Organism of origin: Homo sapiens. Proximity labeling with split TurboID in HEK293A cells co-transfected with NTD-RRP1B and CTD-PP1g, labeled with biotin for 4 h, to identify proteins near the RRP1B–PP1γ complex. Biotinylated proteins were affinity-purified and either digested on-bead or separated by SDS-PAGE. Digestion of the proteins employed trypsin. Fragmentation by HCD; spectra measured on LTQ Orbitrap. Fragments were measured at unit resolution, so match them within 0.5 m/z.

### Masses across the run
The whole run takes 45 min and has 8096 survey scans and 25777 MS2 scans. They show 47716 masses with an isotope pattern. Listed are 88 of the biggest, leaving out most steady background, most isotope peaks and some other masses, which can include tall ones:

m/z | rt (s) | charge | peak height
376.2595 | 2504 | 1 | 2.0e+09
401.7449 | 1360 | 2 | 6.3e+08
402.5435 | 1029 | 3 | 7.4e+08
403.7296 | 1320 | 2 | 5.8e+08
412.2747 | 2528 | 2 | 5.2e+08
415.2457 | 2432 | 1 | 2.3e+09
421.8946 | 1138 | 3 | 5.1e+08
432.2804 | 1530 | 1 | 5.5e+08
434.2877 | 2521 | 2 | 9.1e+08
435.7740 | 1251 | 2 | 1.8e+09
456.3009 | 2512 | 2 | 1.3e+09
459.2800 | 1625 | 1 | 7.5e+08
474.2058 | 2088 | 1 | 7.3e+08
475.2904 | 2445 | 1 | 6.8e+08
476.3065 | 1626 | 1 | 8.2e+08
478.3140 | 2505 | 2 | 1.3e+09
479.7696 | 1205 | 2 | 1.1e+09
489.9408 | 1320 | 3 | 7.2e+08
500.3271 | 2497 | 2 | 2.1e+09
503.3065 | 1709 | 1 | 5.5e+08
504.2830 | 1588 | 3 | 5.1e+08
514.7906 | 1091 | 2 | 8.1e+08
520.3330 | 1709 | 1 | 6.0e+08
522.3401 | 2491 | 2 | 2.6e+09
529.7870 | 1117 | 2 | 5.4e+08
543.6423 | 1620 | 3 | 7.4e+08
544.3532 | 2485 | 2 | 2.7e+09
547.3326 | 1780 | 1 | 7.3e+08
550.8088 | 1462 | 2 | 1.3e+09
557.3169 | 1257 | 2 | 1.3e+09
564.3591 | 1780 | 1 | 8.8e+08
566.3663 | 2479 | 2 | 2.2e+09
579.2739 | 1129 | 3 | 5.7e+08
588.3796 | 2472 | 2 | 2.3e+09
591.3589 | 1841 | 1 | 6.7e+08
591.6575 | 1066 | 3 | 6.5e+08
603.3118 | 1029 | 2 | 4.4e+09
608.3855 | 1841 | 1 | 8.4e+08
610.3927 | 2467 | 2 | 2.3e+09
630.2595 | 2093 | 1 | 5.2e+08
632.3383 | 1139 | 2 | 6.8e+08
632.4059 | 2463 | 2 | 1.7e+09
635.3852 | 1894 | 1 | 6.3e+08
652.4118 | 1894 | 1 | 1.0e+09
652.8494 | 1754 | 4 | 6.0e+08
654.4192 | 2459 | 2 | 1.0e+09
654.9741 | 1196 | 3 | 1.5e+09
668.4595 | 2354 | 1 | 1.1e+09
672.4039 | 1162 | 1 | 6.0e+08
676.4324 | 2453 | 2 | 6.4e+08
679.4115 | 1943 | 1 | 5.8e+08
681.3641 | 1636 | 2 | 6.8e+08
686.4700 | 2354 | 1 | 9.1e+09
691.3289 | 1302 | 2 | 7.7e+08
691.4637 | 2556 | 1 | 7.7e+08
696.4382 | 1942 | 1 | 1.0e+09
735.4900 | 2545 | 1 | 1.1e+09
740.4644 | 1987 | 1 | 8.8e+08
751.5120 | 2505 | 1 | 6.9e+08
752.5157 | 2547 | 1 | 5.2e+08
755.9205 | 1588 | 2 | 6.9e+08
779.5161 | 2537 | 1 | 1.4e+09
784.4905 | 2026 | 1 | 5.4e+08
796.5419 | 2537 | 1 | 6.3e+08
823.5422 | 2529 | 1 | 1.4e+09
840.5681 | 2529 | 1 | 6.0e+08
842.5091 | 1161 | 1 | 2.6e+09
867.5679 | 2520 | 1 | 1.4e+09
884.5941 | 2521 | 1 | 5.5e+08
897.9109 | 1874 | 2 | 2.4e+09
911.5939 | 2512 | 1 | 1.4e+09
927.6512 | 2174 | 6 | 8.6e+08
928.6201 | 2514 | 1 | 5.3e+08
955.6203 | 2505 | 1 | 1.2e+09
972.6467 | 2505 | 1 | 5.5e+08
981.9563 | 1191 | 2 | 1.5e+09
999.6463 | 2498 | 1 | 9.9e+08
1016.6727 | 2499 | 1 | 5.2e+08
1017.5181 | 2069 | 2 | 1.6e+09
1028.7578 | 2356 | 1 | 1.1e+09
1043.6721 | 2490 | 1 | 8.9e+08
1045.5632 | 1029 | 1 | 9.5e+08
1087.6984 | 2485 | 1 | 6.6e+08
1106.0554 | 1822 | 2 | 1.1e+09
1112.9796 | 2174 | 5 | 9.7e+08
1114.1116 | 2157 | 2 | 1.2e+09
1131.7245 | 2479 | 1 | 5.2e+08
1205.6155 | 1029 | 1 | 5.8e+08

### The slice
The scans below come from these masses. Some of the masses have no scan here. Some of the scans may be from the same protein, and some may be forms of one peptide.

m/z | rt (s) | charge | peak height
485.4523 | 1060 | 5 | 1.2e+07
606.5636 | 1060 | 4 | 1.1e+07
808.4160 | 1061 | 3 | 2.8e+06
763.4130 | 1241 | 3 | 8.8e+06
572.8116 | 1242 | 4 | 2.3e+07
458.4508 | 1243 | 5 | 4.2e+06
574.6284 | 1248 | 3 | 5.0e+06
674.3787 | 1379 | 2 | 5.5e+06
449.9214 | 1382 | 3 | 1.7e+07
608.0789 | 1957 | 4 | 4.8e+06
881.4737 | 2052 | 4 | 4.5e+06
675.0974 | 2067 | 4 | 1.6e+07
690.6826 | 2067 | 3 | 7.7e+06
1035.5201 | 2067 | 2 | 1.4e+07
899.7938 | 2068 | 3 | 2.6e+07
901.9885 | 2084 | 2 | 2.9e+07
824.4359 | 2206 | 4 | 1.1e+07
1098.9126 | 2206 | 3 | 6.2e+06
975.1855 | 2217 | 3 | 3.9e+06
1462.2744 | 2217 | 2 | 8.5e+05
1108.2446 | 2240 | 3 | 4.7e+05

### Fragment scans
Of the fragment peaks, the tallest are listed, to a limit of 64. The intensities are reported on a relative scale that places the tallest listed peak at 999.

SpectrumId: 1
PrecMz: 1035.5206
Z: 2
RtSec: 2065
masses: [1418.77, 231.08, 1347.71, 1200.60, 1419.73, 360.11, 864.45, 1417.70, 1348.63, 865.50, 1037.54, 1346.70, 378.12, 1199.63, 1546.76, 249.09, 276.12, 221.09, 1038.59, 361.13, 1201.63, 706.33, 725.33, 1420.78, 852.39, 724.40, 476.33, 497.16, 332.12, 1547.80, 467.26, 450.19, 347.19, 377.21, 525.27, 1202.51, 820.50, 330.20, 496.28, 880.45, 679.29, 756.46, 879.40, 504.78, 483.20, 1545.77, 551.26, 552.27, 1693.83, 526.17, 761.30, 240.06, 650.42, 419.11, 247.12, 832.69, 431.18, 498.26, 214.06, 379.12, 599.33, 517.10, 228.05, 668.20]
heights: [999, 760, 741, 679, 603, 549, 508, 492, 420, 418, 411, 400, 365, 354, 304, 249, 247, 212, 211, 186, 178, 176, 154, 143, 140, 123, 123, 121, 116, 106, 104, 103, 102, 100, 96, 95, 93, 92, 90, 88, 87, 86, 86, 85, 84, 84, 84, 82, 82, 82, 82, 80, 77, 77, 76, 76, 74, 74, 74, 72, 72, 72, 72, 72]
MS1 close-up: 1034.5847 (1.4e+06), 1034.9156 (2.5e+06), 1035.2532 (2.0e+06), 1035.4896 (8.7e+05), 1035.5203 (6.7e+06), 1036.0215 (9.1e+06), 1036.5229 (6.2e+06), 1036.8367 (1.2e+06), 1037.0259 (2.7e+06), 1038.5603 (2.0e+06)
Peak assignments: 450.19: y4, 551.26: y5 +T, 650.42: y6 +V, 864.45: y8 +TL, 1199.63: y11 +YGD, 1346.70: y12 +F, 1417.70: y13 +A, 1545.77: y14 +K, 249.09: b2 +FT, 378.12: b3 +E, 525.27: b4 +F, 724.40: b6 +KA, 228.05: y2-18, 231.08: b2-18, 360.11: b3-18, 706.33: b6-18, 221.09: a2, 497.16: a4, 361.13: b3-18 iso1, 379.12: b3 iso1
Possible identities:
- FTEFKAFYGDTLVTGFAR - 0.99

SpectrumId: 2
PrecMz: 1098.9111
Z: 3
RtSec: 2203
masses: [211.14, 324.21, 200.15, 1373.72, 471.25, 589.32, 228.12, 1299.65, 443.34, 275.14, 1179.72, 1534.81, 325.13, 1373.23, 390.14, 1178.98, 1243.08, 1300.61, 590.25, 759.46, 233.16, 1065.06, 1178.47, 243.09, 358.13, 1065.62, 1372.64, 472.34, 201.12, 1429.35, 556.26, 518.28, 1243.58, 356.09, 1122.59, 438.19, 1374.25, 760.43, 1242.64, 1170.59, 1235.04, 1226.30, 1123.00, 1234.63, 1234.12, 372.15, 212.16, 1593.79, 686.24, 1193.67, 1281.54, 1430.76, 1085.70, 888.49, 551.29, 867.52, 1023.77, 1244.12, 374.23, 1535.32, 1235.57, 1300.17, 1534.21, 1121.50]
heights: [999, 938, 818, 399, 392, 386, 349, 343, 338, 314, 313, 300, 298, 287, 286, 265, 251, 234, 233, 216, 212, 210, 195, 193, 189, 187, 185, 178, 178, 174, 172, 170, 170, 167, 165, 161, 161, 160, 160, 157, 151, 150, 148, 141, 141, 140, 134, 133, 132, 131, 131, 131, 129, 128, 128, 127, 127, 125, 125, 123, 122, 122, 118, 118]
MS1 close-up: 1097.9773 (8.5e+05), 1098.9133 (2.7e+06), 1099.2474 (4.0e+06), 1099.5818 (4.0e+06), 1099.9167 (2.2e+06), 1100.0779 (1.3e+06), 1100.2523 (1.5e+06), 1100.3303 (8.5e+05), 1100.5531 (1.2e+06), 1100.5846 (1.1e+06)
Peak assignments: 275.14: y3 +GAK, 390.14: y4 +D, 518.28: y5 +K, 589.32: y6 +A, 759.46: y8 +GI, 888.49: y9 +E, 1593.79: y15, 1065.06: y20^2+, 1121.50: y21^2+ +I, 1178.98: y22^2+ +N, 1243.08: y23^2+ +Q, 1299.65: y24^2+ +L, 1372.64: y25^2+ +F, 1429.35: y26^2+ +L, 1534.21: y28^2+ +PL, 228.12: b2 +NI, 438.19: b4 +PL, 551.29: b5 +L, 372.15: y4-18, 211.14: b2-17, 200.15: a2 or y2-18
Possible identities:
- NIPLLFLQNITGFMVGREYEAEGIAKDGAK - 0.99

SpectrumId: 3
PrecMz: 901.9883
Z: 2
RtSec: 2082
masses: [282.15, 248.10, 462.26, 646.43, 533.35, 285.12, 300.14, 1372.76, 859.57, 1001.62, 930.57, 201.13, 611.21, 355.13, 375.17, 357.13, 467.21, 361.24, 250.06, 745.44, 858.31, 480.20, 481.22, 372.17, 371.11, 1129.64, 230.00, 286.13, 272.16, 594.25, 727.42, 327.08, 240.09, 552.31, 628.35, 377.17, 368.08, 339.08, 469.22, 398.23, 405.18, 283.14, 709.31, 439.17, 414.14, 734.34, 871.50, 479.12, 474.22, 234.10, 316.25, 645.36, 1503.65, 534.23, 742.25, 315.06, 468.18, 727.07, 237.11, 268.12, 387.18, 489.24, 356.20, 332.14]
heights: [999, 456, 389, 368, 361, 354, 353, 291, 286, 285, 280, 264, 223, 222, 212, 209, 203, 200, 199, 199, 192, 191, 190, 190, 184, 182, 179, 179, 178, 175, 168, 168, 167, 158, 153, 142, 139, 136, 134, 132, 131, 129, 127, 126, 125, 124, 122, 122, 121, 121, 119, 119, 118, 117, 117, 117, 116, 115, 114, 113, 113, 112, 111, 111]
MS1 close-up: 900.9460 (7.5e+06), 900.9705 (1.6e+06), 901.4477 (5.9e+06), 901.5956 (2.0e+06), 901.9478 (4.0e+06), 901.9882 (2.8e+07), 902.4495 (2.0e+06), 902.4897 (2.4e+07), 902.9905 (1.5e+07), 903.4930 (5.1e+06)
Peak assignments: 248.10: y2 +TK, 361.24: y3 +I, 462.26: y4 +T, 533.35: y5 +A, 646.43: y6 +L, 745.44: y7 +V, 859.57: y8 +N, 930.57: y9 +A, 1001.62: y10 +A, 1129.64: y11 +Q, 1372.76: y14 +GGE, 1503.65: y15 +M, 201.13: b2 +IS, 300.14: b3 +V, 282.15: b3-18, 272.16: a3, 534.23: y5 iso1
Possible identities:
- ISVMGGEQAANVLATITK - 0.99

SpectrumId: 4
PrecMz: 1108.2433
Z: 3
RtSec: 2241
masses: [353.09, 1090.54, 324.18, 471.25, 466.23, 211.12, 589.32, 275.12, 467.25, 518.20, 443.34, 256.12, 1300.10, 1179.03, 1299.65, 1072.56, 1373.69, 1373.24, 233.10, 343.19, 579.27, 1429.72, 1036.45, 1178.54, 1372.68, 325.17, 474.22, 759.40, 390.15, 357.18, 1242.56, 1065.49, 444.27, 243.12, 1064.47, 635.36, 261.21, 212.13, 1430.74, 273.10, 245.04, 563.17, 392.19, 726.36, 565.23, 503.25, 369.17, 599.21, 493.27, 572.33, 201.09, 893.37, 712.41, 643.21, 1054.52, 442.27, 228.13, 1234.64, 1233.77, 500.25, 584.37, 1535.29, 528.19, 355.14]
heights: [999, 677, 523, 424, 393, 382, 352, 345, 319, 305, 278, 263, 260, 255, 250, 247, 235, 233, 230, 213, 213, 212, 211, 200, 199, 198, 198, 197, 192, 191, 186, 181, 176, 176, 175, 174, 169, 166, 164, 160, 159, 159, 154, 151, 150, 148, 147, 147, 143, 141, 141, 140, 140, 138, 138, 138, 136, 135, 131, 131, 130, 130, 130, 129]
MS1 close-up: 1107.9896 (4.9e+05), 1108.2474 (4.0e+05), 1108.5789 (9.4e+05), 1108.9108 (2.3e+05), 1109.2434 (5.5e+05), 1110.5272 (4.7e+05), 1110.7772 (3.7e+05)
Relative to scan 2, this peptide measures about 28.00 Da heavier. Recurring here: scan 2's y5, y6, y8, y20^2+, y22^2+, y24^2+, y25^2+ and y26^2+. Shifted by that mass: scan 2's b2 to 256.12, b4 to 466.23, b5 to 579.27.
Peak assignments: 275.12: y3 +GAK, 390.15: y4 +D, 518.20: y5 +K, 589.32: y6 +A, 759.40: y8 +GI, 565.23: y16^3+, 1065.49: y20^2+, 1179.03: y22^2+ +NI, 1242.56: y23^2+ +Q, 1299.65: y24^2+ +L, 1372.68: y25^2+ +F, 1429.72: y26^2+ +L, 256.12: b2 +[Formyl]-NI, 353.09: b3 +P, 466.23: b4 +L, 579.27: b5 +L, 726.36: b6 +F, 1036.45: b18^2+, 201.09: y2-17, 500.25: y5-18, 228.13: a2
Possible identities:
- [Formyl]-NIPLLFLQNITGFMVGREYEAEGIAKDGAK - 0.85

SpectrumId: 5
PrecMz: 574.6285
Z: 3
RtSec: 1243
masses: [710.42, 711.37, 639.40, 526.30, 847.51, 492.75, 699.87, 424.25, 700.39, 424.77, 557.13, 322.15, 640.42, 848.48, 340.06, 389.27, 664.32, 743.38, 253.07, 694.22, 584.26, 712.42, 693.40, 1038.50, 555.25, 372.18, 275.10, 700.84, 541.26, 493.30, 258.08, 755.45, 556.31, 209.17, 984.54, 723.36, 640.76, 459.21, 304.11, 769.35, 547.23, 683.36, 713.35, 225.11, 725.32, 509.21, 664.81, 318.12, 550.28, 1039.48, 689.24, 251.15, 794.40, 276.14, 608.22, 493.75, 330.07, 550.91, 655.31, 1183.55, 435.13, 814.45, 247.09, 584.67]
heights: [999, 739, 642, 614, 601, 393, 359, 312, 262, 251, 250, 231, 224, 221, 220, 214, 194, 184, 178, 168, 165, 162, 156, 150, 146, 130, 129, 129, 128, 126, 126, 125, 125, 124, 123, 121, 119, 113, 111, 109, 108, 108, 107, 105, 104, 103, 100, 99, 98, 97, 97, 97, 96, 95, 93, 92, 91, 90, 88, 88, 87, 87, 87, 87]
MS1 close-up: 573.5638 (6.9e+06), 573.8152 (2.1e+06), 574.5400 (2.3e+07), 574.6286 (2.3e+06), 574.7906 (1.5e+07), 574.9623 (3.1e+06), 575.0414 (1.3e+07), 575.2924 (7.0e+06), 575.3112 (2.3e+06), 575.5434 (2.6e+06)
Peak assignments: 276.14: y2 +TR, 389.27: y3 +L, 526.30: y4 +H, 639.40: y5 +L, 710.42: y6 +A, 847.51: y7 +H, 424.25: y7^2+, 984.54: y8 +H, 492.75: y8^2+, 550.28: y9^2+ +D, 664.32: y11^2+ +LD, 699.87: y12^2+ +A, 693.40: y6-17, 640.42: y5 iso1, 848.48: y7 iso1
Possible identities:
- HWALDDHHALHLTR - 0.99

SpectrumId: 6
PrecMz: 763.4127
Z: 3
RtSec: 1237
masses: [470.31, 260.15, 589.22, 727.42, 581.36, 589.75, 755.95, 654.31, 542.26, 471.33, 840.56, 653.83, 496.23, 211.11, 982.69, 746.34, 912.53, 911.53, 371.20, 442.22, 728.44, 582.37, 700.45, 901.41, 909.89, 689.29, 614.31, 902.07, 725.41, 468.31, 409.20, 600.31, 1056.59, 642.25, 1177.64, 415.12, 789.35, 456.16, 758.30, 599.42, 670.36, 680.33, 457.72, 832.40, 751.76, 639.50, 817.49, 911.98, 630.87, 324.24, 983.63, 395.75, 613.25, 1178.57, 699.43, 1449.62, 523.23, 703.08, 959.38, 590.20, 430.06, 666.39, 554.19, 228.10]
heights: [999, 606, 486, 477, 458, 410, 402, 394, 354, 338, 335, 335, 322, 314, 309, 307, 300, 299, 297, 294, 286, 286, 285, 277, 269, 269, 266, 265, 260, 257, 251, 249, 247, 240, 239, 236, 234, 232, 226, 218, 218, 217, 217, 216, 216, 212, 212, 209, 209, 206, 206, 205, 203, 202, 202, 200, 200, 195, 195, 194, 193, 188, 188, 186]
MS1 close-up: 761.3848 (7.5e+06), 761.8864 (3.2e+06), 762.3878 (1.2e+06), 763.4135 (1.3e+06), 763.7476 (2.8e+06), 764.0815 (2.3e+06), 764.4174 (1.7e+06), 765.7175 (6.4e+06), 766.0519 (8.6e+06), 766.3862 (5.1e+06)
Peak assignments: 260.15: y2 +IK, 470.31: y4 +PI, 599.42: y5 +E, 727.42: y6 +K, 840.56: y7 +L, 911.53: y8 +A, 982.69: y9 +A, 371.20: y10^3+ +E, 614.31: y11^2+ +D, 228.10: b2 +AR, 542.26: b5 +EGK, 670.36: b6 +Q, 817.49: b7 +F, 409.20: b7^2+, 496.23: b9^2+ +SS, 1177.64: b11 +AD, 589.22: b11^2+, 653.83: b12^2+ +E, 689.29: b13^2+ +A, 909.89: b17^2+, 639.50: b18^3+ +P, 581.36: y5-18, 211.11: b2-17, 680.33: b13-18^2+, 789.35: a7, 523.23: b10-17^2+ or b10-18^2+, 901.41: b17-17^2+ or b17-18^2+, 471.33: y4 iso1, 728.44: y6 iso1, 983.63: y9 iso1, 1178.57: b11 iso1
Possible identities:
- AREGKQFSSADEAALKEPIIK - 0.99

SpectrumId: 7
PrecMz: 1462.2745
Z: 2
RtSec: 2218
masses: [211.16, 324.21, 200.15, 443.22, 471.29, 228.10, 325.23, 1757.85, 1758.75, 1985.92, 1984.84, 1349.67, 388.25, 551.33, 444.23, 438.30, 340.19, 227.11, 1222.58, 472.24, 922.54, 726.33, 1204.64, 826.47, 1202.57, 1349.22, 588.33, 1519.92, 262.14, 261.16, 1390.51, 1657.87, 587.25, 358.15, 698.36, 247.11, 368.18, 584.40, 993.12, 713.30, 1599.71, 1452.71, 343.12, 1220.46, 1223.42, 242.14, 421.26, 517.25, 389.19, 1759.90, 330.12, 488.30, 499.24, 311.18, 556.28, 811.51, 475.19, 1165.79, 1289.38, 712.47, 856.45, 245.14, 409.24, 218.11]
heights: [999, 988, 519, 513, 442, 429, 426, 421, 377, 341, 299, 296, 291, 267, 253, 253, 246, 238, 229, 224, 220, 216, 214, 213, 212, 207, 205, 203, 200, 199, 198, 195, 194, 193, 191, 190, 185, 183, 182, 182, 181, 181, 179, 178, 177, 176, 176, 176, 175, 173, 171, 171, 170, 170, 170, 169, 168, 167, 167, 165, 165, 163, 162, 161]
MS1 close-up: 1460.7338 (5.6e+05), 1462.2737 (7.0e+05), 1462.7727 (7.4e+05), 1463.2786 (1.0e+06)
Compared with scan 2, the neutral mass is about 371.18 Da lighter. The peaks in common include that scan's b2, b4 and b5. Shifted by that mass, divided by the ion's charge: scan 2's y6 to 218.11 (y2 here), y8 to 388.25 (y4 here), y9 to 517.25 (y5 here), y15 to 1222.58 (y11 here), y22^2+ to 993.12 (y18^2+ here).
Peak assignments: 218.11: y2 +AK, 388.25: y4 +GI, 517.25: y5 +E, 588.33: y6 +A, 1222.58: y11, 1452.71: y13 +MV, 1599.71: y14 +F, 1757.85: y16 +TG, 1984.84: y18 +NI, 993.12: y18^2+, 228.10: b2 +NI, 438.30: b4 +PL, 551.33: b5 +L, 698.36: b6 +F, 811.51: b7 +L, 499.24: y5-18, 211.16: b2-17, 421.26: b4-17, 922.54: b8-17, 200.15: a2, 1223.42: y11 iso1, 1758.75: y16 iso1, 1985.92: y18 iso1
Possible identities:
- NIPLLFLQNITGFMVGREYEAEGIAK - 0.99

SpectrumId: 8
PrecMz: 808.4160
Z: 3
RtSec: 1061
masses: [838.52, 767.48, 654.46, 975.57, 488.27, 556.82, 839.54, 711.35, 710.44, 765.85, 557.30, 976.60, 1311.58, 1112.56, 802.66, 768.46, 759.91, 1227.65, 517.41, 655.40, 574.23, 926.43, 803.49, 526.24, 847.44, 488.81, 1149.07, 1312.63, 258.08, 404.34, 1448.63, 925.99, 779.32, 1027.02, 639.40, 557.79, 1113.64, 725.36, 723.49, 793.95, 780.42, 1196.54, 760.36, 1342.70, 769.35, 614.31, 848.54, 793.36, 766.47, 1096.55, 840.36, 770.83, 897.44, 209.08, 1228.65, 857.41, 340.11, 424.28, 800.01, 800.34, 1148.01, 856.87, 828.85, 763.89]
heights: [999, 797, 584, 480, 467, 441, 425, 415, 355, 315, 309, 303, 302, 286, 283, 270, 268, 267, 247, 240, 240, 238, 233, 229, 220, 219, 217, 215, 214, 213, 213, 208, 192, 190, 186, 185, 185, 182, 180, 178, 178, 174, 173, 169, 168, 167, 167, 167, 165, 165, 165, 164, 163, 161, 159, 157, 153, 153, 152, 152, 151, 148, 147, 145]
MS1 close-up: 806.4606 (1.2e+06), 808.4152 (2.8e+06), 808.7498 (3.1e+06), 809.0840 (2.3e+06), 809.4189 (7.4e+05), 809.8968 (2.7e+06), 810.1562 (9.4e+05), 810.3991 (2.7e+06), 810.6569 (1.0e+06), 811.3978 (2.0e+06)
Peak assignments: 404.34: y3 +TRK, 517.41: y4 +L, 654.46: y5 +H, 767.48: y6 +L, 838.52: y7 +A, 975.57: y8 +H, 488.27: y8^2+, 1112.56: y9 +H, 556.82: y9^2+, 1227.65: y10 +D, 614.31: y10^2+, 1342.70: y11 +D, 763.89: y13^2+ +AL, 857.41: y14^2+ +W, 1148.01: y20^2+, 765.85: y20^3+, 574.23: b6, 711.35: b7 +H, 897.44: b8 +W, 1196.54: b11 +ALD, 1311.58: b12 +D, 1448.63: b13 +H, 793.36: b14^2+ +H, 828.85: b15^2+ +A, 802.66: precursor-18^3+, 655.40: y5 iso1, 768.46: y6 iso1, 839.54: y7 iso1, 976.60: y8 iso1, 1113.64: y9 iso1, 1228.65: y10 iso1, 1312.63: b12 iso1
Possible identities:
- KSGVSDHWALDDHHALHLTRK - 0.99

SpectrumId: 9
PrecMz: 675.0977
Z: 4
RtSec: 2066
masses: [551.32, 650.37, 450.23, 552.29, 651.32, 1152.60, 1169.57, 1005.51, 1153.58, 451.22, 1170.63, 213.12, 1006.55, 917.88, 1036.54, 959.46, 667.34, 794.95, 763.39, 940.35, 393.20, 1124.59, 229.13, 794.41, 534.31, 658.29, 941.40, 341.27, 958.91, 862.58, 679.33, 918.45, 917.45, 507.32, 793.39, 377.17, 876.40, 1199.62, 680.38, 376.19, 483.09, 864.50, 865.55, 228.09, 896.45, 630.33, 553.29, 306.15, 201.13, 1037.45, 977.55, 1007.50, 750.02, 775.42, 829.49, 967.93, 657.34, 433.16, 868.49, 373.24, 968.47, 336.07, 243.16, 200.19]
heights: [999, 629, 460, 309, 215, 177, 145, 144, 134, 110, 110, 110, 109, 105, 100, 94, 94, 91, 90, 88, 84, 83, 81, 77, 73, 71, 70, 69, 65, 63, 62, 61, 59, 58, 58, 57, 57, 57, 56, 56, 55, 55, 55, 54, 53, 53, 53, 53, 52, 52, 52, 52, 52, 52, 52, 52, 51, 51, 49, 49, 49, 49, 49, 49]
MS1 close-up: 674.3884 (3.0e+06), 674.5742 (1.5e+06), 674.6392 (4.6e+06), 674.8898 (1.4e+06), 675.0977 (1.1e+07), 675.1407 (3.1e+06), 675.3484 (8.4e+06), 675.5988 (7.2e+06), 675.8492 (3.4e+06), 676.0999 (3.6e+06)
Compared with scan 1, this peptide measures about 627.34 Da heavier. The peaks in common include that scan's y4, y5, y6, y8 and y11. Moved by the same mass: that scan's b2 to 876.40 (b8 here), b3 to 1005.51 (b9 here), b4 to 1152.60 (b10 here).
Peak assignments: 393.20: y3 +FAR, 450.23: y4 +G, 551.32: y5 +T, 650.37: y6 +V, 763.39: y7 +L, 864.50: y8 +T, 1036.54: y10 +GD, 1199.62: y11 +Y, 213.12: b2 +IV, 775.42: b7, 876.40: b8 +T, 1005.51: b9 +E, 1152.60: b10 +F, 917.88: b16^2+, 967.93: b17^2+ +T, 229.13: y2-17, 376.19: y3-17, 534.31: y5-17, 667.34: b12-18^2+, 977.55: a9, 959.46: b17-17^2+ or b17-18^2+, 1124.59: b20^2+ or a10, 451.22: y4 iso1, 552.29: y5 iso1, 651.32: y6 iso1, 1006.55: b9 iso1, 1037.45: y10 iso1, 1153.58: b10 iso1
Possible identities:
- IVDGSRFTEFKAFYGDTLVTGFAR - 0.99

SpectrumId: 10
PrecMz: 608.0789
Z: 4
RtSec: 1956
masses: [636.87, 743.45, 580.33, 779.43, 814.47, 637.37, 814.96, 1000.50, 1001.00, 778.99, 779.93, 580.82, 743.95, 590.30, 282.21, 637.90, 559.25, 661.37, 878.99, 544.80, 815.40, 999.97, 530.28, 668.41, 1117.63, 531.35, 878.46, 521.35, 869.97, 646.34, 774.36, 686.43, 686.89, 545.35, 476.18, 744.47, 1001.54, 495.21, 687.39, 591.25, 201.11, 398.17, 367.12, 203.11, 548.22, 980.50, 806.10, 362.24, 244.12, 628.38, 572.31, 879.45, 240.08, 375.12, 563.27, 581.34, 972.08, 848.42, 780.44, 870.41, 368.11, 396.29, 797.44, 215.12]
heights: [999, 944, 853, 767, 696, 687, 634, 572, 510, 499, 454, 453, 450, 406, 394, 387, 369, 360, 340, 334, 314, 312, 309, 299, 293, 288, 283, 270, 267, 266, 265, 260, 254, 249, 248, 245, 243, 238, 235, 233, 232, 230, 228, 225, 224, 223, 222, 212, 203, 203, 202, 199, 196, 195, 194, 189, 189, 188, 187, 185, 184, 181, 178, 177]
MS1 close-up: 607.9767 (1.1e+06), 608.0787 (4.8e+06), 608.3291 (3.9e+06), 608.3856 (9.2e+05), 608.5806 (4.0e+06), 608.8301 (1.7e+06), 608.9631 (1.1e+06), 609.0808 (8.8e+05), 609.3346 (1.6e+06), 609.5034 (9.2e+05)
Peak assignments: 530.28: y4, 544.80: y9^2+, 636.87: y11^2+ +LA, 686.43: y12^2+ +V, 743.45: y13^2+ +N, 779.43: y14^2+ +A, 814.47: y15^2+ +A, 878.99: y16^2+ +Q, 1000.50: y19^2+ +GGE, 201.11: b2 +IS, 545.35: b6, 282.21: b3-18, 646.34: a7, 774.36: a8
Possible identities:
- ISVMGGEQAANVLATITKDQRAR - 0.99

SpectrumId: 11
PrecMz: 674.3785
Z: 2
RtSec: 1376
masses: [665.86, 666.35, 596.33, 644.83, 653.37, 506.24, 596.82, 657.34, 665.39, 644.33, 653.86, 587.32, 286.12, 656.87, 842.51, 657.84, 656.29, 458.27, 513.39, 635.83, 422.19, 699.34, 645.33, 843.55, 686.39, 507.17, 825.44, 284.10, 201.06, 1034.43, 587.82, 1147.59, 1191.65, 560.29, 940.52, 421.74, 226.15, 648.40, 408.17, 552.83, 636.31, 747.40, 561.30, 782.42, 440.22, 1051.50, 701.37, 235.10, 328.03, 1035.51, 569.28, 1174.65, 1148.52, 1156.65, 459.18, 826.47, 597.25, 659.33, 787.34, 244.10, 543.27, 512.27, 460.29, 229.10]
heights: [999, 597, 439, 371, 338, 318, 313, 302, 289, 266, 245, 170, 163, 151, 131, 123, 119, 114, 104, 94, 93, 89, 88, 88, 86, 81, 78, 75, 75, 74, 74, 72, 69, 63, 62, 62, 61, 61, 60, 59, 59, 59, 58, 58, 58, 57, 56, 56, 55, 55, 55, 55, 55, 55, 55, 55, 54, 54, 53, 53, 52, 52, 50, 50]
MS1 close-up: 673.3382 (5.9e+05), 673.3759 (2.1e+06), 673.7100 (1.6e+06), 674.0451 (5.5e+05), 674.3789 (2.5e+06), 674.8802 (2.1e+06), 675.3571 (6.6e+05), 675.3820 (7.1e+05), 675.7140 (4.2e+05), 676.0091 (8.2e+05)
Peak assignments: 458.27: y4, 842.51: y7 +VRE, 422.19: y7^2+, 552.83: y9^2+ +FD, 1191.65: y10 +S, 596.33: y10^2+, 244.10: b2 +RS, 506.24: b4 +FD, 229.10: y2-17, 440.22: y4-18, 569.28: y5-18, 825.44: y7-17, 940.52: y8-17, 1174.65: y10-17, 226.15: b2-18, 1156.65: b10-17, 587.32: y5 or b5-18, 665.39: precursor-18^2+, 666.35: precursor-17^2+, 507.17: b4 iso1, 843.55: y7 iso1
Possible identities:
- RSFDVREVIAR - 0.99

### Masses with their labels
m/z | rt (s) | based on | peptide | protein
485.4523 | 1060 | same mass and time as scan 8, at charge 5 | KSGVSDHWALDDHHALHLTRK | MCCC2
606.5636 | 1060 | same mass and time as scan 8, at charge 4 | KSGVSDHWALDDHHALHLTRK | MCCC2
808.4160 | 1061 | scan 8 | KSGVSDHWALDDHHALHLTRK | MCCC2
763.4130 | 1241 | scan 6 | AREGKQFSSADEAALKEPIIK | MCCC2
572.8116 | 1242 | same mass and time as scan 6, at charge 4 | AREGKQFSSADEAALKEPIIK | MCCC2
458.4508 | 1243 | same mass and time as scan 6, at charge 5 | AREGKQFSSADEAALKEPIIK | MCCC2
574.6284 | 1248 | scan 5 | HWALDDHHALHLTR | MCCC2
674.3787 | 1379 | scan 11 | RSFDVREVIAR | MCCC2
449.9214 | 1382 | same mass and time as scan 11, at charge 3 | RSFDVREVIAR | MCCC2
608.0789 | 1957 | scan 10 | ISVMGGEQAANVLATITKDQRAR | MCCC2
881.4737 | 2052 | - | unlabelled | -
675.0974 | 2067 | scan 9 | IVDGSRFTEFKAFYGDTLVTGFAR | MCCC2
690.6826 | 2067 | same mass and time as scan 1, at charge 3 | FTEFKAFYGDTLVTGFAR | MCCC2
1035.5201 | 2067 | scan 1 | FTEFKAFYGDTLVTGFAR | MCCC2
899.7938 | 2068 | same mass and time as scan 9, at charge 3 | IVDGSRFTEFKAFYGDTLVTGFAR | MCCC2
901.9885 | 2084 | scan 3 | ISVMGGEQAANVLATITK | MCCC2
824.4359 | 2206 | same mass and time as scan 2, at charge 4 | NIPLLFLQNITGFMVGREYEAEGIAKDGAK | MCCC2
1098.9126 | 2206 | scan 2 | NIPLLFLQNITGFMVGREYEAEGIAKDGAK | MCCC2
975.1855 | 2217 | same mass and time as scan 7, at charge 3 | NIPLLFLQNITGFMVGREYEAEGIAK | MCCC2
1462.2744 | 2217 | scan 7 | NIPLLFLQNITGFMVGREYEAEGIAK | MCCC2
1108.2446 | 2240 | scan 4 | [Formyl]-NIPLLFLQNITGFMVGREYEAEGIAKDGAK | MCCC2

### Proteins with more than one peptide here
- Scans 1, 2, 3, 4, 5, 6, 7, 8, 9, 10 and 11: 10 peptides of Methylcrotonoyl-CoA carboxylase beta chain, mitochondrial (MCCC2, Q9HCC0). These scans cover residues 269-289, 327-361, 395-424 and 470-511 of its 563 residues.